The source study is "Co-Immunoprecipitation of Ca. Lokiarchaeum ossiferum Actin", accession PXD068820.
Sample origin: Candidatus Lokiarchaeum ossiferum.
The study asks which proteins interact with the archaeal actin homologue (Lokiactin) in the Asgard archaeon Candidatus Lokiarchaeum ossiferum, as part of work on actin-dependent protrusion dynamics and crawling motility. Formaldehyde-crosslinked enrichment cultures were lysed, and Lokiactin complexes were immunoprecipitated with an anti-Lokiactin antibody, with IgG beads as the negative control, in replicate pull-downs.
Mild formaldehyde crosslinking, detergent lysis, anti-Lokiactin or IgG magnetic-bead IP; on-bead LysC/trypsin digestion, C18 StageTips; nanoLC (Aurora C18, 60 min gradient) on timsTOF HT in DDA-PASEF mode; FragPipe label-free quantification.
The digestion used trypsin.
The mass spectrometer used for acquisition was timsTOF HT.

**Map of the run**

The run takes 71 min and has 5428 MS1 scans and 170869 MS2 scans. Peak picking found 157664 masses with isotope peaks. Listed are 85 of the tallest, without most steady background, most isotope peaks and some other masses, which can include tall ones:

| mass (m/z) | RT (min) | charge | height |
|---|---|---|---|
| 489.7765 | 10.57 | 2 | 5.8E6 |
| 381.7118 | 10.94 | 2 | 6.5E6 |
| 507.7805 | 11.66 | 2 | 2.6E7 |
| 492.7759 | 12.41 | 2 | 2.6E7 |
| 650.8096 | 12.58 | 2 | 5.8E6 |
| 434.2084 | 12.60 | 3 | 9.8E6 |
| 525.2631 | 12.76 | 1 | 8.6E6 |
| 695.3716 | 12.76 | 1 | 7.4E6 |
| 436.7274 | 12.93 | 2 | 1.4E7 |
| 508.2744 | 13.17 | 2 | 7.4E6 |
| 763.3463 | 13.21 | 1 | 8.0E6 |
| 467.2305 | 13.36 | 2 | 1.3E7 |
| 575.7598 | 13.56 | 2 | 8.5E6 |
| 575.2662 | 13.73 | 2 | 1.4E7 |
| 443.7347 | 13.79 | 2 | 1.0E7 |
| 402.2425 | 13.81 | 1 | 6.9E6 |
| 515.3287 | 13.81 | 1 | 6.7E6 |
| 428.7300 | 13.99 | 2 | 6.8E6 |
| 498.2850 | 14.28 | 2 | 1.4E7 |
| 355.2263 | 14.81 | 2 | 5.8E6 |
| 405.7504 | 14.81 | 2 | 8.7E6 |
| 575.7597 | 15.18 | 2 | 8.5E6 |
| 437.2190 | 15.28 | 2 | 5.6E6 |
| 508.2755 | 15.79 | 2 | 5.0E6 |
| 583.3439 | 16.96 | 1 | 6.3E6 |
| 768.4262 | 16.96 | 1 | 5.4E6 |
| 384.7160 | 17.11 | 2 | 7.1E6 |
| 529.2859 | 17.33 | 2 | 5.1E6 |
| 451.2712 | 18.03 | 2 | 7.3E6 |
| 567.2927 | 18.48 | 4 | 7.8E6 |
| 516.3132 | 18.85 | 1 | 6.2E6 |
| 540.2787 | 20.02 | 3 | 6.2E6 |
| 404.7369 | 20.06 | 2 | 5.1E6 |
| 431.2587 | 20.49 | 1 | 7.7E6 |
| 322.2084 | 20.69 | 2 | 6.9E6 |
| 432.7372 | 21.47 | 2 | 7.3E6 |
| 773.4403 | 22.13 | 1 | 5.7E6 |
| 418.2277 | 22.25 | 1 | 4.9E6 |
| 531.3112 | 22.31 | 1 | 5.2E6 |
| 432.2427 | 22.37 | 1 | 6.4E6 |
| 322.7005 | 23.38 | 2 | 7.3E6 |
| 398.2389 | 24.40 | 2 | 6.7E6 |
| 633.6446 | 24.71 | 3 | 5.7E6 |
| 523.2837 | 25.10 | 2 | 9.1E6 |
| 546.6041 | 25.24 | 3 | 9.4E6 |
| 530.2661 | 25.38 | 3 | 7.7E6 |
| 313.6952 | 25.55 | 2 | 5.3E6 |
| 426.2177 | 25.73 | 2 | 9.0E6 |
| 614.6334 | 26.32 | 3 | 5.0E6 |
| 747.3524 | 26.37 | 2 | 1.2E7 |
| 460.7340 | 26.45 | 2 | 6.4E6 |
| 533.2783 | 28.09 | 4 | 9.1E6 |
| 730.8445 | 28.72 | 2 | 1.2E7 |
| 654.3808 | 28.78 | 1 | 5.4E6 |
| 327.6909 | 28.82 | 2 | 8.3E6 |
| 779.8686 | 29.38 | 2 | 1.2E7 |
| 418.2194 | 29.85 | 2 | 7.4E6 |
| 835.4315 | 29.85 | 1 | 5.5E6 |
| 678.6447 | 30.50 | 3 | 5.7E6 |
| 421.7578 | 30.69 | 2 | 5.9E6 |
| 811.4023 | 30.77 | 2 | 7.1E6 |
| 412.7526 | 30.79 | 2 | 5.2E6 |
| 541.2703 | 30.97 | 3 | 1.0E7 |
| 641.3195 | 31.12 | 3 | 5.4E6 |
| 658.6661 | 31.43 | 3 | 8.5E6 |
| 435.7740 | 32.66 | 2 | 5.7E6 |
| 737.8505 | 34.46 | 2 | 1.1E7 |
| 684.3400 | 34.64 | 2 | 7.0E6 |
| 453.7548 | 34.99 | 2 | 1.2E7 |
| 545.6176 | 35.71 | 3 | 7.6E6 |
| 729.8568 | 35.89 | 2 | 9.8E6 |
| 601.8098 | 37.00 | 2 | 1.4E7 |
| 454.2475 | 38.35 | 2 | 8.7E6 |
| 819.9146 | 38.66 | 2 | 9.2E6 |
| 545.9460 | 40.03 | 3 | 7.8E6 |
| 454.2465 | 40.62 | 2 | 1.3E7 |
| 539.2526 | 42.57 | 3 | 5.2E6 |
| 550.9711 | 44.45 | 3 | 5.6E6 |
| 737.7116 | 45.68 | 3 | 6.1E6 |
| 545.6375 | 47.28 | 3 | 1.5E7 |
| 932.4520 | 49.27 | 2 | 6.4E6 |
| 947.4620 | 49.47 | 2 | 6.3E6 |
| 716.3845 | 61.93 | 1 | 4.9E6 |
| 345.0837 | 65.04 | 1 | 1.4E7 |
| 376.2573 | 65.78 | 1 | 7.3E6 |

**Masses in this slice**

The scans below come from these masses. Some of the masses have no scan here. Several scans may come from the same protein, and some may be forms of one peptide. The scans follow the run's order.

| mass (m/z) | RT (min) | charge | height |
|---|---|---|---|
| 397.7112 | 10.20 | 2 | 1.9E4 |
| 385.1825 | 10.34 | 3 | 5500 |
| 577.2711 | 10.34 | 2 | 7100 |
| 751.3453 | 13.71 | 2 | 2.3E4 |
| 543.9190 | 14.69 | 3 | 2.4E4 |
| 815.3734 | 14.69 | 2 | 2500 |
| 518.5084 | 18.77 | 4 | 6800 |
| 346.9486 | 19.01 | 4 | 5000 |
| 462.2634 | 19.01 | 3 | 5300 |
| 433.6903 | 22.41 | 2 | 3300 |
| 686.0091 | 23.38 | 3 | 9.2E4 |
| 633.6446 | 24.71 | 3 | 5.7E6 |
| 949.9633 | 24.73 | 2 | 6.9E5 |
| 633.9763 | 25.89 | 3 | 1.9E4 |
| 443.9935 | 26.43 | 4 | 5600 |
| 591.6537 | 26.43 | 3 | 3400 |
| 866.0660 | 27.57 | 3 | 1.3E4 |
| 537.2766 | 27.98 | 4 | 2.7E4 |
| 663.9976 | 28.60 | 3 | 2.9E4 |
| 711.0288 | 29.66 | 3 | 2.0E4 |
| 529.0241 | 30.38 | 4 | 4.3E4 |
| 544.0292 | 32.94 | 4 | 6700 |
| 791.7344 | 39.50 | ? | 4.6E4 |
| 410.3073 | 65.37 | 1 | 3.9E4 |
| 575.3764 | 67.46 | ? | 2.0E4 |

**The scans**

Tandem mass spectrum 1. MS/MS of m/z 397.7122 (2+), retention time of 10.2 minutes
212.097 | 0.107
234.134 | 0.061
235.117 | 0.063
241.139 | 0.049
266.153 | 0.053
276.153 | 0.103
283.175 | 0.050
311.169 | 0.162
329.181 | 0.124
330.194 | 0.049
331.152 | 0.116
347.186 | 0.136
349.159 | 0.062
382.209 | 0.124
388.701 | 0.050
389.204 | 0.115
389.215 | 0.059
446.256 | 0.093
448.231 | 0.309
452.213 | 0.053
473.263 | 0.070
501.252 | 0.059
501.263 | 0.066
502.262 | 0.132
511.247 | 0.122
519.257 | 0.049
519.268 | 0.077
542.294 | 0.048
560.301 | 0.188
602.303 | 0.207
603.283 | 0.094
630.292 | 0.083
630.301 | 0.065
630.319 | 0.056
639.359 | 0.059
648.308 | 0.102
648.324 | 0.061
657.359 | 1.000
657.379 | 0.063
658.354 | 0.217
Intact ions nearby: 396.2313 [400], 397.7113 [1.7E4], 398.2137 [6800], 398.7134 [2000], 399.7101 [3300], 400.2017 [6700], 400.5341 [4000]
Explained peaks:
- y6+, 657.359
- b4+, 448.231
- y5+, 560.301
- int. PNV, 311.169
- y3+, 347.186
- y6++, 329.181
- int. PNVA, 382.209
- int. PNVAE, 511.247
- b3-H2O+, 331.152
- parent-NH3++, 389.204
- y2+, 276.153
- b6+, 648.308
- y4+, 446.256
- b5+, 519.268
- b6-H2O+, 630.301
- b2+, 235.117
- b3+, 349.159
- b5-H2O+, 501.252
- y6-H2O+, 639.359
- parent-H2O++, 388.701
- y5-H2O+, 542.294
Leading candidate: HPNVAEK (near certain)
Protein: Protease 1 (P15636, Achromobacter lyticus), a common contaminant

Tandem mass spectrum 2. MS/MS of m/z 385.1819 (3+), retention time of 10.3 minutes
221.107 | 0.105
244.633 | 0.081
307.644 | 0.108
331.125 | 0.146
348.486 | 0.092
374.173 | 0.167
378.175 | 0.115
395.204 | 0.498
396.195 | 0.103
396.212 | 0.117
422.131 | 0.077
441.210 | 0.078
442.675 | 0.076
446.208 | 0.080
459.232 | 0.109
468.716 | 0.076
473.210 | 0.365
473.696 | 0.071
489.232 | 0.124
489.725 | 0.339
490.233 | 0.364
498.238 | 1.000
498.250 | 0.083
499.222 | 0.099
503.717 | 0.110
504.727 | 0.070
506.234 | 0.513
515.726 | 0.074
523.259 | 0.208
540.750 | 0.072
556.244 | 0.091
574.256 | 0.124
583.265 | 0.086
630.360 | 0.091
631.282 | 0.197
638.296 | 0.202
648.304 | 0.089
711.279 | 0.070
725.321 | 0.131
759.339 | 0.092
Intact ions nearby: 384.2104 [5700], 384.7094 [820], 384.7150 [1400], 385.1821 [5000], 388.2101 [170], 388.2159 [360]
Explained peaks:
- y8++, 498.238
- y4-NH3+, 506.234
- y3+, 395.204
- int. NRSD, 473.210
- y8-NH3++, 489.725
- y4+, 523.259
- y5+, 638.296
- b6+, 631.282
- int. SDQ, 331.125
- y6+, 725.321
- y8-H2O++, 489.232
- y3-NH3+, 378.175
- int. TNRS, 459.232
- b5-NH3+, 499.222
- b7+, 759.339
- y7++, 441.210
Leading candidate: GTNRSDQYGR (near certain)
Protein: Protease 1 (P15636, Achromobacter lyticus), a common contaminant

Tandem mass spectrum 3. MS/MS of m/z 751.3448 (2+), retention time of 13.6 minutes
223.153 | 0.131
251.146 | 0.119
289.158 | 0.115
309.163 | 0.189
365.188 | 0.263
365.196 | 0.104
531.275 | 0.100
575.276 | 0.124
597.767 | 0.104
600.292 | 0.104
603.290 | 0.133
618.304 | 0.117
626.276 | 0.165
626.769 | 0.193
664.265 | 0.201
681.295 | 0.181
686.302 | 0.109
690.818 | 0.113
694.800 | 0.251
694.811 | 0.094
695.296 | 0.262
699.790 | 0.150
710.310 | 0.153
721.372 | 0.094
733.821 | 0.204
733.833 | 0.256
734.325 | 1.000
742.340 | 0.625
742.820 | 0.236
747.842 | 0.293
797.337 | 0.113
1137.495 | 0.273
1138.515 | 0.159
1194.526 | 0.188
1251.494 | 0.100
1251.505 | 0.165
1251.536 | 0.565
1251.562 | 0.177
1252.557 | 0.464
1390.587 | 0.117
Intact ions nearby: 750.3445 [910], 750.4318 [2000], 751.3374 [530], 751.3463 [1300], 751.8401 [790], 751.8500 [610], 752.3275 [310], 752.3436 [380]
Explained peaks:
- parent-H2O++, 742.340
- y13+, 1251.536
- y11+, 1137.495
- y14++ M+1, 695.296
- y14++, 694.800
- parent-NH3++, 742.820
- y12+, 1194.526
- y13++, 626.276
- a2+, 223.153
- b2+, 251.146
- b7-H2O+, 618.304
- y2+, 289.158
- y14-NH3++, 686.302
- b4+, 365.196
- y12++, 597.767
- b6-H2O+, 531.275
Leading candidate: LHGGPSSC[Carbamidomethyl]SATGTNR (very likely)
Protein: Protease 1 (P15636, Achromobacter lyticus), a common contaminant

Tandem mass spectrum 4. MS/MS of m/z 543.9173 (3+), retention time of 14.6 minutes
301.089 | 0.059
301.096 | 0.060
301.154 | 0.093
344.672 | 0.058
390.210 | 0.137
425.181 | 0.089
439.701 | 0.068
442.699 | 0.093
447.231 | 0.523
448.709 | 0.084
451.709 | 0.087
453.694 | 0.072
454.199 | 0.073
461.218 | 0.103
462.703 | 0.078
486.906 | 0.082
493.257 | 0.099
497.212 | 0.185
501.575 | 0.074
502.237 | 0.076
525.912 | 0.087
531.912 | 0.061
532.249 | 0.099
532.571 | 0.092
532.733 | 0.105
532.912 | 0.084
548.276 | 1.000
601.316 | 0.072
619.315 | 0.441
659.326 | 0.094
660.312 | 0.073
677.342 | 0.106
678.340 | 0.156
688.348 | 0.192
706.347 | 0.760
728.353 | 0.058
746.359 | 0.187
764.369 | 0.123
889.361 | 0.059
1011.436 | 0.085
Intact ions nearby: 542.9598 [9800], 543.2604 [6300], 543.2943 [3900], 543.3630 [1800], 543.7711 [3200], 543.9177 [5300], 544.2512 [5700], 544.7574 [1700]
Explained peaks:
- y5+, 548.276
- y7+, 706.347
- y4+, 447.231
- y6+, 619.315
- b8-H2O+, 746.359
- b10-H2O++, 497.212
- y3+, 390.210
- b8+, 764.369
- b7+, 677.342
- b11-H2O++, 532.733
- b7-H2O+, 659.326
- y6-H2O++, 301.154
- y8-NH3++, 425.181
- b10+, 1011.436
- b9++, 462.703
- b7-NH3+, 660.312
- b9-H2O++ M+1, 454.199
- b9-H2O++, 453.694
- y7-H2O++, 344.672
Leading candidate: QLHGGPSSC[Carbamidomethyl]SATGTNR (near certain)
Protein: Protease 1 (P15636, Achromobacter lyticus), a common contaminant

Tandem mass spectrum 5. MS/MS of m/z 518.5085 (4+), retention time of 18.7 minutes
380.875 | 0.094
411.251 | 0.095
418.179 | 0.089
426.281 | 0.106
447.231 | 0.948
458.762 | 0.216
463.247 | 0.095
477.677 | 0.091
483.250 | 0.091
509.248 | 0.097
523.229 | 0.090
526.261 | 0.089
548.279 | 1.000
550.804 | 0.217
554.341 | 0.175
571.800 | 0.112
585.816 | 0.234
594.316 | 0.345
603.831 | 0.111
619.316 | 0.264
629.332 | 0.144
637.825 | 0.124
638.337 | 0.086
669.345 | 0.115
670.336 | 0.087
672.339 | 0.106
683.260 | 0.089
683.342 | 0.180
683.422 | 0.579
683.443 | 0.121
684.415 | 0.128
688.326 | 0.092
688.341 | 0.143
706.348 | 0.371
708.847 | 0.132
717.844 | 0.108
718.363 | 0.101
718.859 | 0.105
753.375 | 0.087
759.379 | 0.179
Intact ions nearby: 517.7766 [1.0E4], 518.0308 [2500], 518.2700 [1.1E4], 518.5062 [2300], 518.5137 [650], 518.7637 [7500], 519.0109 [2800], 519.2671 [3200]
Explained peaks:
- y5+, 548.279
- y4+, 447.231
- y7+, 706.348
- b12-H2O++, 594.316
- y6+, 619.316
- b11-H2O++, 550.804
- b13++, 683.342
- b5+, 554.341
- y7-H2O+, 688.341
- b14-H2O++, 717.844
- b4+, 426.281
Leading candidate: RVLGQLHGGP[Oxidation]SSC[Carbamidomethyl]SATGTNR (long shot); or RVLGQLH[Oxidation]GGPSSC[Carbamidomethyl]SATGTNR (long shot)
Localization is not certain.
Protein: Protease 1 (P15636, Achromobacter lyticus), a common contaminant, if the peptide is right

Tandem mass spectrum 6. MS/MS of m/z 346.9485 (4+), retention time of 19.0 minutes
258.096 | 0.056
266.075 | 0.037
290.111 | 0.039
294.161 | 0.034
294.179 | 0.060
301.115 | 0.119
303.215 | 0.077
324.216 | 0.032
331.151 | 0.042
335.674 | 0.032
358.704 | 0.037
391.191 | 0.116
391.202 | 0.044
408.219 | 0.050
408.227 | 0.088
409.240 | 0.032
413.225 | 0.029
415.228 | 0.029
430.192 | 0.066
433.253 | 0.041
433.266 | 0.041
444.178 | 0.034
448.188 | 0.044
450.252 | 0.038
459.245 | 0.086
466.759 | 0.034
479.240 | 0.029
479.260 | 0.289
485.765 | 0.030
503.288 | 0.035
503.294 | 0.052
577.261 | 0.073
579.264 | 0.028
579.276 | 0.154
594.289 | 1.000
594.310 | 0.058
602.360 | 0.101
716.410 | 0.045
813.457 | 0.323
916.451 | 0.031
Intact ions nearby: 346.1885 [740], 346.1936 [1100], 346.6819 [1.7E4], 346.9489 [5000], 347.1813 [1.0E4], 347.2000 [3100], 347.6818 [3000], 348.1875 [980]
Explained peaks:
- y7+, 813.457
- y5+, 602.360
- y2+, 303.215
- y4+, 503.294
- y6+, 716.410
- y6++, 358.704
- y8-H2O++, 466.759
- y3-NH3+, 415.228
Leading candidate: IAIHHPNVAEKR (very likely)
Protein: Protease 1 (P15636, Achromobacter lyticus), a common contaminant

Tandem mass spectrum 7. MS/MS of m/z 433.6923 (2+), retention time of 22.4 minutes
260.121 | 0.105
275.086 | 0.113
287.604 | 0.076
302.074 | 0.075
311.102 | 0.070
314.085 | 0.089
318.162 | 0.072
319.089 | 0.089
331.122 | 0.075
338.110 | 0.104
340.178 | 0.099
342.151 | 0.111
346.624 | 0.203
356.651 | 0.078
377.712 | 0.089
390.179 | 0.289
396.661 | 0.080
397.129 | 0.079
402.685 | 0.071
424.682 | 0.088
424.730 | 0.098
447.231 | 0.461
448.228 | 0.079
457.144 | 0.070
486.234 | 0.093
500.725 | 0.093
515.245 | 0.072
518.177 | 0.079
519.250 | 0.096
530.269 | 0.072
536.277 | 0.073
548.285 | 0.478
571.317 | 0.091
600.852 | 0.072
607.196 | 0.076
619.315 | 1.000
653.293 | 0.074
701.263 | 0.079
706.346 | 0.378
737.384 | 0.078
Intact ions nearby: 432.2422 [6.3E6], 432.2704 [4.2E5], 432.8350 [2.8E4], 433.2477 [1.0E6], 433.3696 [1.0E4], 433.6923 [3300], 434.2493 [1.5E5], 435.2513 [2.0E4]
Against scan 4, this peptide measures about 763.36 Da lighter. The peaks in common include scan 4's y4+, y5+, y6+ and y7+.
Explained peaks:
- y6+, 619.315
- y5+, 548.285
- y4+, 447.231
- y7+, 706.346
- parent-H2O++, 424.682
- y5-H2O+, 530.269
Leading candidate: C[Carbamidomethyl]SATGTNR (near certain)
Protein: Protease 1 (P15636, Achromobacter lyticus), a common contaminant

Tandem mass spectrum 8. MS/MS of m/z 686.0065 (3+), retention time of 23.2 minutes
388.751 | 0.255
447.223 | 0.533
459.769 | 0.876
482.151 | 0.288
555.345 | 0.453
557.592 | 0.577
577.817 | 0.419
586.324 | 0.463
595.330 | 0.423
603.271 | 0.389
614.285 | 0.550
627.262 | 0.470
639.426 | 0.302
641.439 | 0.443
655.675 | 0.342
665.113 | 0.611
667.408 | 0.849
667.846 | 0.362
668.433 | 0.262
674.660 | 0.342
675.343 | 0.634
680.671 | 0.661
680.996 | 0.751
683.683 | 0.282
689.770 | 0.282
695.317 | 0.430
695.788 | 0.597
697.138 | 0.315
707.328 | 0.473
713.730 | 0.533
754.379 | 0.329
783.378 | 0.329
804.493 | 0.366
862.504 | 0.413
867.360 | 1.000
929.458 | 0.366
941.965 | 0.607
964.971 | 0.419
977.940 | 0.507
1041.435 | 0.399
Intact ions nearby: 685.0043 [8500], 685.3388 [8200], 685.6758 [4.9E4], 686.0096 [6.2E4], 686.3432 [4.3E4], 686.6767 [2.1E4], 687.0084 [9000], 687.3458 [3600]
Explained peaks:
- y8+, 867.360
- b9++, 459.769
- b13++, 675.343
- y7+, 707.328
- b12-H2O++, 586.324
- b12++, 595.330
- y10+, 1041.435
- y6-NH3+, 603.271
- b7+, 804.493
- b15++, 754.379
Leading candidate: RVLGQLHGGPSSC[Carbamidomethyl]SATGTN[Deamidated]R (likely)
Protein: Protease 1 (P15636, Achromobacter lyticus), a common contaminant, if the peptide is right

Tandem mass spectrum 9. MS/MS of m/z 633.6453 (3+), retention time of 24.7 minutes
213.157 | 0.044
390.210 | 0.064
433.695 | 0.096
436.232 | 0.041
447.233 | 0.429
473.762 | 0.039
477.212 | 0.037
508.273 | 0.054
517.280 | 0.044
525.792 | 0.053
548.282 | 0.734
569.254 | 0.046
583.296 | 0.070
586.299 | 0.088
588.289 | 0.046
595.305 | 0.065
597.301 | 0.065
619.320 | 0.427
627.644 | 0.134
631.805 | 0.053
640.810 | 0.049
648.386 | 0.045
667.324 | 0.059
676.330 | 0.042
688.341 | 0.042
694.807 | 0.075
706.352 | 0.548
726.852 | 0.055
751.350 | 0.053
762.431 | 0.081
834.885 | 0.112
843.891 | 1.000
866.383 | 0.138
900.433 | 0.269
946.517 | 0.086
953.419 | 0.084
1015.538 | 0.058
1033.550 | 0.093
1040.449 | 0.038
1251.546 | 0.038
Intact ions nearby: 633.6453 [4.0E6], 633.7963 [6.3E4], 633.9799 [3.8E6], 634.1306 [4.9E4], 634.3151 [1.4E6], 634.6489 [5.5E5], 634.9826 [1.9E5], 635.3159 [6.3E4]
Compared with scan 4, the neutral mass is about 269.18 Da heavier. Recurring here: that scan's y3+, y4+, y5+, y6+ and y7+. Moved by the same mass: scan 4's b7+ to 946.517 (b10+ here), b8+ to 1033.550 (b11+ here).
Explained peaks:
- y17++, 843.891
- y5+, 548.282
- y7+, 706.352
- y4+, 447.233
- y6+, 619.320
- y18++, 900.433
- y8+, 866.383
- parent-H2O+++, 627.644
- y17-H2O++, 834.885
- y8++, 433.695
- b11+, 1033.550
- b10+, 946.517
- y9+, 953.419
- b8+, 762.431
- y14++, 694.807
- y3+, 390.210
- b14-H2O++, 667.324
- b11-H2O+, 1015.538
- b15++, 726.852
- b11-H2O++, 508.273
- b13-H2O++, 631.805
- y15++, 751.350
- b13++, 640.810
- b12-H2O++, 588.289
- y11++, 569.254
- b6+, 648.386
- b11++, 517.280
- y7-H2O+, 688.341
- b14++, 676.330
- int. GQLH, 436.232
- b10++, 473.762
- y10+, 1040.449
- y13+, 1251.546
- y9++, 477.212
Leading candidate: VLGQLHGGPSSC[Carbamidomethyl]SATGTNR (near certain)
Protein: Protease 1 (P15636, Achromobacter lyticus), a common contaminant

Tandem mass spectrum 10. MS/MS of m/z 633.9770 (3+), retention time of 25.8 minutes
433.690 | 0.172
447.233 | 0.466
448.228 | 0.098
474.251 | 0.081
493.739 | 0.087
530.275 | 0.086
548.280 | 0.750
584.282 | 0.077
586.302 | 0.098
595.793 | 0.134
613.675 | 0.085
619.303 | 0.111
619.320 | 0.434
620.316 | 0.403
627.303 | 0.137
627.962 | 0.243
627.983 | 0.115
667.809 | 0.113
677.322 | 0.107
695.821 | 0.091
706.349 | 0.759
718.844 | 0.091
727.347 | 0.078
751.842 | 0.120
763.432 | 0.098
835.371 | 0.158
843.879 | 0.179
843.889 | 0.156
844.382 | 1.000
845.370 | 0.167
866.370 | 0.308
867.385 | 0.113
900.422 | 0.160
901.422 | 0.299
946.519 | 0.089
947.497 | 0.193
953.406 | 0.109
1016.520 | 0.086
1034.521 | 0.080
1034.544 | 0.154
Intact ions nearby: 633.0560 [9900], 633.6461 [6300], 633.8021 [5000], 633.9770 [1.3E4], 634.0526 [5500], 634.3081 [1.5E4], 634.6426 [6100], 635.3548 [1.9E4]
Explained peaks:
- y7+, 706.349
- y5+, 548.280
- y4+, 447.233
- y6+, 619.320
- y8+, 866.370
- parent-NH3+++, 627.962
- y8++, 433.690
- y18++, 900.422
- y17-NH3++, 835.371
- y17++, 843.889
- b14-NH3++, 667.809
- y9+, 953.406
- b10+, 946.519
- y5-H2O+, 530.275
- b11-NH3+, 1016.520
Leading candidate: VLGQLHGGPSSC[Carbamidomethyl]SATGTNR picked at isotope +1 (toss-up); or VLGQ[Deamidated]LHGGPSSC[Carbamidomethyl]SATGTNR (long shot)
Either deamidation, or the instrument picked a heavier isotope.
Protein: Protease 1 (P15636, Achromobacter lyticus), a common contaminant, if the peptide is right

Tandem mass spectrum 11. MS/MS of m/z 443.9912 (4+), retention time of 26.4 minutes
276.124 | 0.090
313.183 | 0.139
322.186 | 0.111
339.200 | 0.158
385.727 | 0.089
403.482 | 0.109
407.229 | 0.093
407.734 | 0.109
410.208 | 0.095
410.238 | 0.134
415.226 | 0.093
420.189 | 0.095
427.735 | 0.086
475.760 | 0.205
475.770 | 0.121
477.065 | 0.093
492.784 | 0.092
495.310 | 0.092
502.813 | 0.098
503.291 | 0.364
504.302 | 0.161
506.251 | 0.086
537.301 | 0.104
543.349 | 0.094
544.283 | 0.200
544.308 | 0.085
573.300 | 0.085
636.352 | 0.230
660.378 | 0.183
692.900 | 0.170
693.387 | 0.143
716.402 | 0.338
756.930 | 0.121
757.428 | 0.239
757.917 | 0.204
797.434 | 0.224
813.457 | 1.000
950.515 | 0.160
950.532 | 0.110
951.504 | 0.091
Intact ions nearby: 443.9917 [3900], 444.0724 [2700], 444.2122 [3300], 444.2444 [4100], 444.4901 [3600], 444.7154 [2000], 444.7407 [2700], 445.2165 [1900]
Relative to scan 6, the neutral mass is about 388.17 Da heavier. The peaks in common include that scan's y4+, y6+ and y7+.
Explained peaks:
- y7+, 813.457
- y4+, 503.291
- y6+, 716.402
- y11++, 636.352
- y8++, 475.760
- y9++, 544.283
- y12++, 692.900
- y8+, 950.515
- int. PGAI, 339.200
- int. PGAIA, 410.238
- y14++, 756.930
- int. AIH, 322.186
- y15+++, 537.301
- y3-NH3+, 415.226
- y7++, 407.229
- b6+, 573.300
Leading candidate: YPGAIAIHHPNVAEKR (near certain)
Protein: Protease 1 (P15636, Achromobacter lyticus), a common contaminant

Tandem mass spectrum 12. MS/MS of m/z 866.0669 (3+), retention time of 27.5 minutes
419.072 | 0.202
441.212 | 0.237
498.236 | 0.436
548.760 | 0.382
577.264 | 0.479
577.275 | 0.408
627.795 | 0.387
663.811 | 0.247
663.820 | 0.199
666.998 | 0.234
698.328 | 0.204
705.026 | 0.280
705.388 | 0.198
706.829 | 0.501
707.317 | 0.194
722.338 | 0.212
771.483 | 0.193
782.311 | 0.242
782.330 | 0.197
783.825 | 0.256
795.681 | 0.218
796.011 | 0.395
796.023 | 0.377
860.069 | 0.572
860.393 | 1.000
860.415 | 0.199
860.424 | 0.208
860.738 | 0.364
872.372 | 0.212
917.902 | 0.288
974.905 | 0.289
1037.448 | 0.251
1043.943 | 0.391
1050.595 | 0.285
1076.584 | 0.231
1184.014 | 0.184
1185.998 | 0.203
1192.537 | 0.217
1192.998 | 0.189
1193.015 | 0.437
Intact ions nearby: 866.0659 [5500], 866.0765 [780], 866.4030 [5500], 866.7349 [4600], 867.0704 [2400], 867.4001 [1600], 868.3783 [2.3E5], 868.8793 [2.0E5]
Explained peaks:
- parent-NH3+++, 860.393
- parent-H2O+++, 860.069
- y13++, 706.829
- y8++, 498.236
- y10++, 577.275
- y11++, 627.795
- y9++, 548.760
- y19++, 974.905
- y17++, 917.902
- b21++, 1037.448
- y7++, 441.212
- y23++, 1192.537
- b15++, 722.338
- y13-NH3++, 698.328
- y14++, 782.330
- y6-H2O+, 707.317
- y23-NH3++, 1184.014
Leading candidate: VLGQLHGGPSSC[Trioxidation]SATGTNRSDQYGR (toss-up)
Protein: Protease 1 (P15636, Achromobacter lyticus), a common contaminant, if the peptide is right

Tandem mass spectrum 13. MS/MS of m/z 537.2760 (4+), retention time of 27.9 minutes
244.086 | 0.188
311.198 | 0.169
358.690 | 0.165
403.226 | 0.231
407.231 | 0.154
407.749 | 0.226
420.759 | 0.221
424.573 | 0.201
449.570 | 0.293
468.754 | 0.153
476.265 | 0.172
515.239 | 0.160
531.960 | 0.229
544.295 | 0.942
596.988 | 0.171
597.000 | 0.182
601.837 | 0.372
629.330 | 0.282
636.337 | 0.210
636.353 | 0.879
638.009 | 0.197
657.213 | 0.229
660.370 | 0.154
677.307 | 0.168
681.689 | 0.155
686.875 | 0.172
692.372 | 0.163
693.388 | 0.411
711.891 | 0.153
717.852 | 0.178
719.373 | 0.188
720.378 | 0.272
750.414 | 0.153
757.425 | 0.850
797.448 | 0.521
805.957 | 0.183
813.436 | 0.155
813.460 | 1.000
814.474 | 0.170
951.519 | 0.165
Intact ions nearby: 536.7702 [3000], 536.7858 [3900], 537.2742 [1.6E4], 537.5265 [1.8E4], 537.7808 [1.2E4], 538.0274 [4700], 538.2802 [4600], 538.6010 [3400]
Explained peaks:
- y7+, 813.460
- y9++, 544.295
- y11++, 636.353
- y11+++, 424.573
- y16+++, 596.988
- y15++, 813.436
- y7++, 407.231
Leading candidate: DQNYP[Oxidation]GAIAIHHPNVAEKR (long shot)
Protein: Protease 1 (P15636, Achromobacter lyticus), a common contaminant, if the peptide is right

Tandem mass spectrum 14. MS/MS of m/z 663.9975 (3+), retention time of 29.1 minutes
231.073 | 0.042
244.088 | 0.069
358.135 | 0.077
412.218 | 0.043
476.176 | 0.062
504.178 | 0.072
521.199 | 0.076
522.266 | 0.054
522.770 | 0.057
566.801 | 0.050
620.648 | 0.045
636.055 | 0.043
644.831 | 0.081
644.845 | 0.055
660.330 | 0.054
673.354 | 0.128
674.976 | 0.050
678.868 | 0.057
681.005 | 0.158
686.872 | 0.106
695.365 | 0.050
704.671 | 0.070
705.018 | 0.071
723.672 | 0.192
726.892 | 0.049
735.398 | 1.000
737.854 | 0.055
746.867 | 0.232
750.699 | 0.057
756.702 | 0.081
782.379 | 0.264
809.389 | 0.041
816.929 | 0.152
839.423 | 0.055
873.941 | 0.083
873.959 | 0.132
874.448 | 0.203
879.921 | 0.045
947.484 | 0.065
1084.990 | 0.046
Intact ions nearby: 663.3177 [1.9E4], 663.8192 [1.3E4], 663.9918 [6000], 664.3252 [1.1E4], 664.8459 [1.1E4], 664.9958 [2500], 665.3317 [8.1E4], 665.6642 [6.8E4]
Explained peaks:
- y14++, 735.398
- y15++, 816.929
- y6+, 673.354
- y13++, 686.872
- y16++, 873.941
- b3+, 358.135
- b4+, 521.199
- b4-NH3+, 504.178
- b2+, 244.088
- y8+, 947.484
- y9-NH3++ M+1, 522.770
- y9-NH3++, 522.266
- y14-NH3++, 726.892
Leading candidate: DQNYPGAIAIHHP[Oxidation]NVAEK (long shot)
Protein: Protease 1 (P15636, Achromobacter lyticus), a common contaminant, if the peptide is right

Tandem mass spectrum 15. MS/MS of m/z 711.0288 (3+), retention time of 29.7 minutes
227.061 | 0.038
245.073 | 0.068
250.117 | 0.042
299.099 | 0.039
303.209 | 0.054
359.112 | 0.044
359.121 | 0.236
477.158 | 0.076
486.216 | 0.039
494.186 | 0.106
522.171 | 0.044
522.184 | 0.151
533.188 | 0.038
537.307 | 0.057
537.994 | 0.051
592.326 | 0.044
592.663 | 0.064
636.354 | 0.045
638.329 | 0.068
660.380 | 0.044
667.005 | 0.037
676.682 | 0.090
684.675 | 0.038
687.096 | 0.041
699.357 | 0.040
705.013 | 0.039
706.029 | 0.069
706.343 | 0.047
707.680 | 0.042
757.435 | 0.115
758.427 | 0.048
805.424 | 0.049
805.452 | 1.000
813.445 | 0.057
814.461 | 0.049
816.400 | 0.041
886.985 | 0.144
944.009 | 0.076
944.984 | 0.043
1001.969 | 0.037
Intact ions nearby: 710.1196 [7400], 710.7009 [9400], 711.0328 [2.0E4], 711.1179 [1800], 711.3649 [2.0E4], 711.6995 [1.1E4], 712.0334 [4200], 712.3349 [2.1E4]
Explained peaks:
- y15++, 805.452
- b3+, 359.121
- b4+, 522.184
- y16++, 886.985
- a4+, 494.186
- y17++, 944.009
- y11++, 636.354
- y10-NH3++, 592.326
Leading candidate: DQ[Deamidated]NYPGAIAIHHPNVAEKR (very likely)
Protein: Protease 1 (P15636, Achromobacter lyticus), a common contaminant

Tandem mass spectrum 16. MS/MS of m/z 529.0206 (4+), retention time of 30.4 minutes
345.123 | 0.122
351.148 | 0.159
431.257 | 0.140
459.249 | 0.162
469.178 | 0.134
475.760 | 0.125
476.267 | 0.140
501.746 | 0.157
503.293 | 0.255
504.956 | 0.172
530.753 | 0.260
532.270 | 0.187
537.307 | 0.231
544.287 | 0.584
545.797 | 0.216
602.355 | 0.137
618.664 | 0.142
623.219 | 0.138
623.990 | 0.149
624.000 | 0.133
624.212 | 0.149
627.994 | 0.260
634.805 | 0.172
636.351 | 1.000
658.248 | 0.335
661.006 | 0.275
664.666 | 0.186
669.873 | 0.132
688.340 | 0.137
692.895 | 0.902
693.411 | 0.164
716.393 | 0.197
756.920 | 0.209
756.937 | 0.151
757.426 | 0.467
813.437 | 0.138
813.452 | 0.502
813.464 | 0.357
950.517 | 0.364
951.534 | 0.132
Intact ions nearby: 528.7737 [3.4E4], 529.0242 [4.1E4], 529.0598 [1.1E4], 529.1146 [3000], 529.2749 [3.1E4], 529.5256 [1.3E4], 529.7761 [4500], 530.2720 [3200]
Explained peaks:
- y11++, 636.351
- y12++, 692.895
- y9++, 544.287
- y8+, 950.517
- y7+, 813.464
- b6+, 658.248
- y4+, 503.293
- y15+++, 537.307
- y14++, 756.920
- y6+, 716.393
- y14+++, 504.956
- int. AIHH, 459.249
- y5+, 602.355
- y17+++, 624.000
- y8++, 475.760
Leading candidate: DQN[Ammonia-loss]YPGAIAIHHPNVAEKR (toss-up); or DQ[Ammonia-loss]NYPGAIAIHHPNVAEKR (long shot)
Localization is not certain.
Protein: Protease 1 (P15636, Achromobacter lyticus), a common contaminant, if the peptide is right

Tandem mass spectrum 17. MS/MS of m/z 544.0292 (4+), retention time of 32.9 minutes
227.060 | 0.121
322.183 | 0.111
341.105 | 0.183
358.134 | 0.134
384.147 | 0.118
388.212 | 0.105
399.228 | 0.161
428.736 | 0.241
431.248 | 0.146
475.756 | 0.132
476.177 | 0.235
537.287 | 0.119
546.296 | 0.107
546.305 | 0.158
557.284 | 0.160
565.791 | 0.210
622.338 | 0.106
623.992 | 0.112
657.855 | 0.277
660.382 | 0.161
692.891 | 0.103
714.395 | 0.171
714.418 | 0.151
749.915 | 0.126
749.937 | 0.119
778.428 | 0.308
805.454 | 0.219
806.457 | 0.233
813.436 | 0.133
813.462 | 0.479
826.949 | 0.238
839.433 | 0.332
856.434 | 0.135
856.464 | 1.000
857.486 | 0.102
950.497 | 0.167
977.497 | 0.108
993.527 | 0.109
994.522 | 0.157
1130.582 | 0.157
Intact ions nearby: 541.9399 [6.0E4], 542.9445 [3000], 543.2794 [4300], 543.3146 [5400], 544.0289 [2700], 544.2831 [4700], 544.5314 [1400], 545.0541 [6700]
Explained peaks:
- y7+, 856.464
- y7-NH3+, 839.433
- y14++, 778.428
- y11++, 657.855
- y7++, 428.736
- y15++, 826.949
- y9++, 565.791
- b3-NH3+, 341.105
- y12++, 714.395
- y9-NH3++, 557.284
- y9+, 1130.582
- b3+, 358.134
- y13++, 749.915
- y8+, 993.527
- y4+, 546.296
- y10++, 622.338
- int. IHH, 388.212
Leading candidate: DQNYPGAIAIHHPNVAEK[Carbamyl]R (likely)
Protein: Protease 1 (P15636, Achromobacter lyticus), a common contaminant, if the peptide is right

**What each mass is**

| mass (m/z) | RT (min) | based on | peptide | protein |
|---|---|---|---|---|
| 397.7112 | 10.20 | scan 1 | HPNVAEK | Protease 1 (P15636) of Achromobacter lyticus, a contaminant |
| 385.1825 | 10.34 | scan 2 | GTNRSDQYGR | Protease 1 (P15636) of Achromobacter lyticus, a contaminant |
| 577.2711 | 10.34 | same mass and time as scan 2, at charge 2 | GTNRSDQYGR | Protease 1 (P15636) of Achromobacter lyticus, a contaminant |
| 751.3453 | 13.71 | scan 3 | LHGGPSSC[Carbamidomethyl]SATGTNR | Protease 1 (P15636) of Achromobacter lyticus, a contaminant |
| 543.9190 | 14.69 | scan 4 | QLHGGPSSC[Carbamidomethyl]SATGTNR | Protease 1 (P15636) of Achromobacter lyticus, a contaminant |
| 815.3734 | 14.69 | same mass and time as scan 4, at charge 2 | QLHGGPSSC[Carbamidomethyl]SATGTNR | Protease 1 (P15636) of Achromobacter lyticus, a contaminant |
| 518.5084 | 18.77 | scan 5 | RVLGQLHGGP[Oxidation]SSC[Carbamidomethyl]SATGTNR (only a guess) | Protease 1 (P15636) of Achromobacter lyticus, a contaminant, if the peptide is right |
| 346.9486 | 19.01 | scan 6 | IAIHHPNVAEKR | Protease 1 (P15636) of Achromobacter lyticus, a contaminant |
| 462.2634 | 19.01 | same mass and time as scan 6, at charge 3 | IAIHHPNVAEKR | Protease 1 (P15636) of Achromobacter lyticus, a contaminant |
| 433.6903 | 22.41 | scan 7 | C[Carbamidomethyl]SATGTNR | Protease 1 (P15636) of Achromobacter lyticus, a contaminant |
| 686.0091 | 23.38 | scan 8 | RVLGQLHGGPSSC[Carbamidomethyl]SATGTN[Deamidated]R (uncertain) | Protease 1 (P15636) of Achromobacter lyticus, a contaminant, if the peptide is right |
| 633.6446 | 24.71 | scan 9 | VLGQLHGGPSSC[Carbamidomethyl]SATGTNR | Protease 1 (P15636) of Achromobacter lyticus, a contaminant |
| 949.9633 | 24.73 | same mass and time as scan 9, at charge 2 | VLGQLHGGPSSC[Carbamidomethyl]SATGTNR | Protease 1 (P15636) of Achromobacter lyticus, a contaminant |
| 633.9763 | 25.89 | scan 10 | VLGQLHGGPSSC[Carbamidomethyl]SATGTNR picked at isotope +1 (only a guess) | Protease 1 (P15636) of Achromobacter lyticus, a contaminant, if the peptide is right |
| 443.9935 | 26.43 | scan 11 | YPGAIAIHHPNVAEKR | Protease 1 (P15636) of Achromobacter lyticus, a contaminant |
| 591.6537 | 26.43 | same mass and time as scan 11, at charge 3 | YPGAIAIHHPNVAEKR | Protease 1 (P15636) of Achromobacter lyticus, a contaminant |
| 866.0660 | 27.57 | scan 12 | VLGQLHGGPSSC[Trioxidation]SATGTNRSDQYGR (only a guess) | Protease 1 (P15636) of Achromobacter lyticus, a contaminant, if the peptide is right |
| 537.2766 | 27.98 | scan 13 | DQNYP[Oxidation]GAIAIHHPNVAEKR (only a guess) | Protease 1 (P15636) of Achromobacter lyticus, a contaminant, if the peptide is right |
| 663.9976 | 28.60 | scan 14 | DQNYPGAIAIHHP[Oxidation]NVAEK (only a guess) | Protease 1 (P15636) of Achromobacter lyticus, a contaminant, if the peptide is right |
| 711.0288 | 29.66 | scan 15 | DQ[Deamidated]NYPGAIAIHHPNVAEKR | Protease 1 (P15636) of Achromobacter lyticus, a contaminant |
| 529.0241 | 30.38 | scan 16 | DQN[Ammonia-loss]YPGAIAIHHPNVAEKR (only a guess) | Protease 1 (P15636) of Achromobacter lyticus, a contaminant, if the peptide is right |
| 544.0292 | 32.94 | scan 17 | DQNYPGAIAIHHPNVAEK[Carbamyl]R (uncertain) | Protease 1 (P15636) of Achromobacter lyticus, a contaminant, if the peptide is right |
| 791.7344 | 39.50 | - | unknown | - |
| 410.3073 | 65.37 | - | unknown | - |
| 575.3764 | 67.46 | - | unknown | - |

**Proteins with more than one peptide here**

- Scans 1, 2, 3, 4, 6, 7, 9, 11 and 15: 9 peptides of Protease 1 (P15636, Achromobacter lyticus), a common contaminant. These scans cover residues 343-361 and 410-434 of its 653 residues. Scans 5, 8, 10, 12, 13, 14, 16 and 17 may belong here too.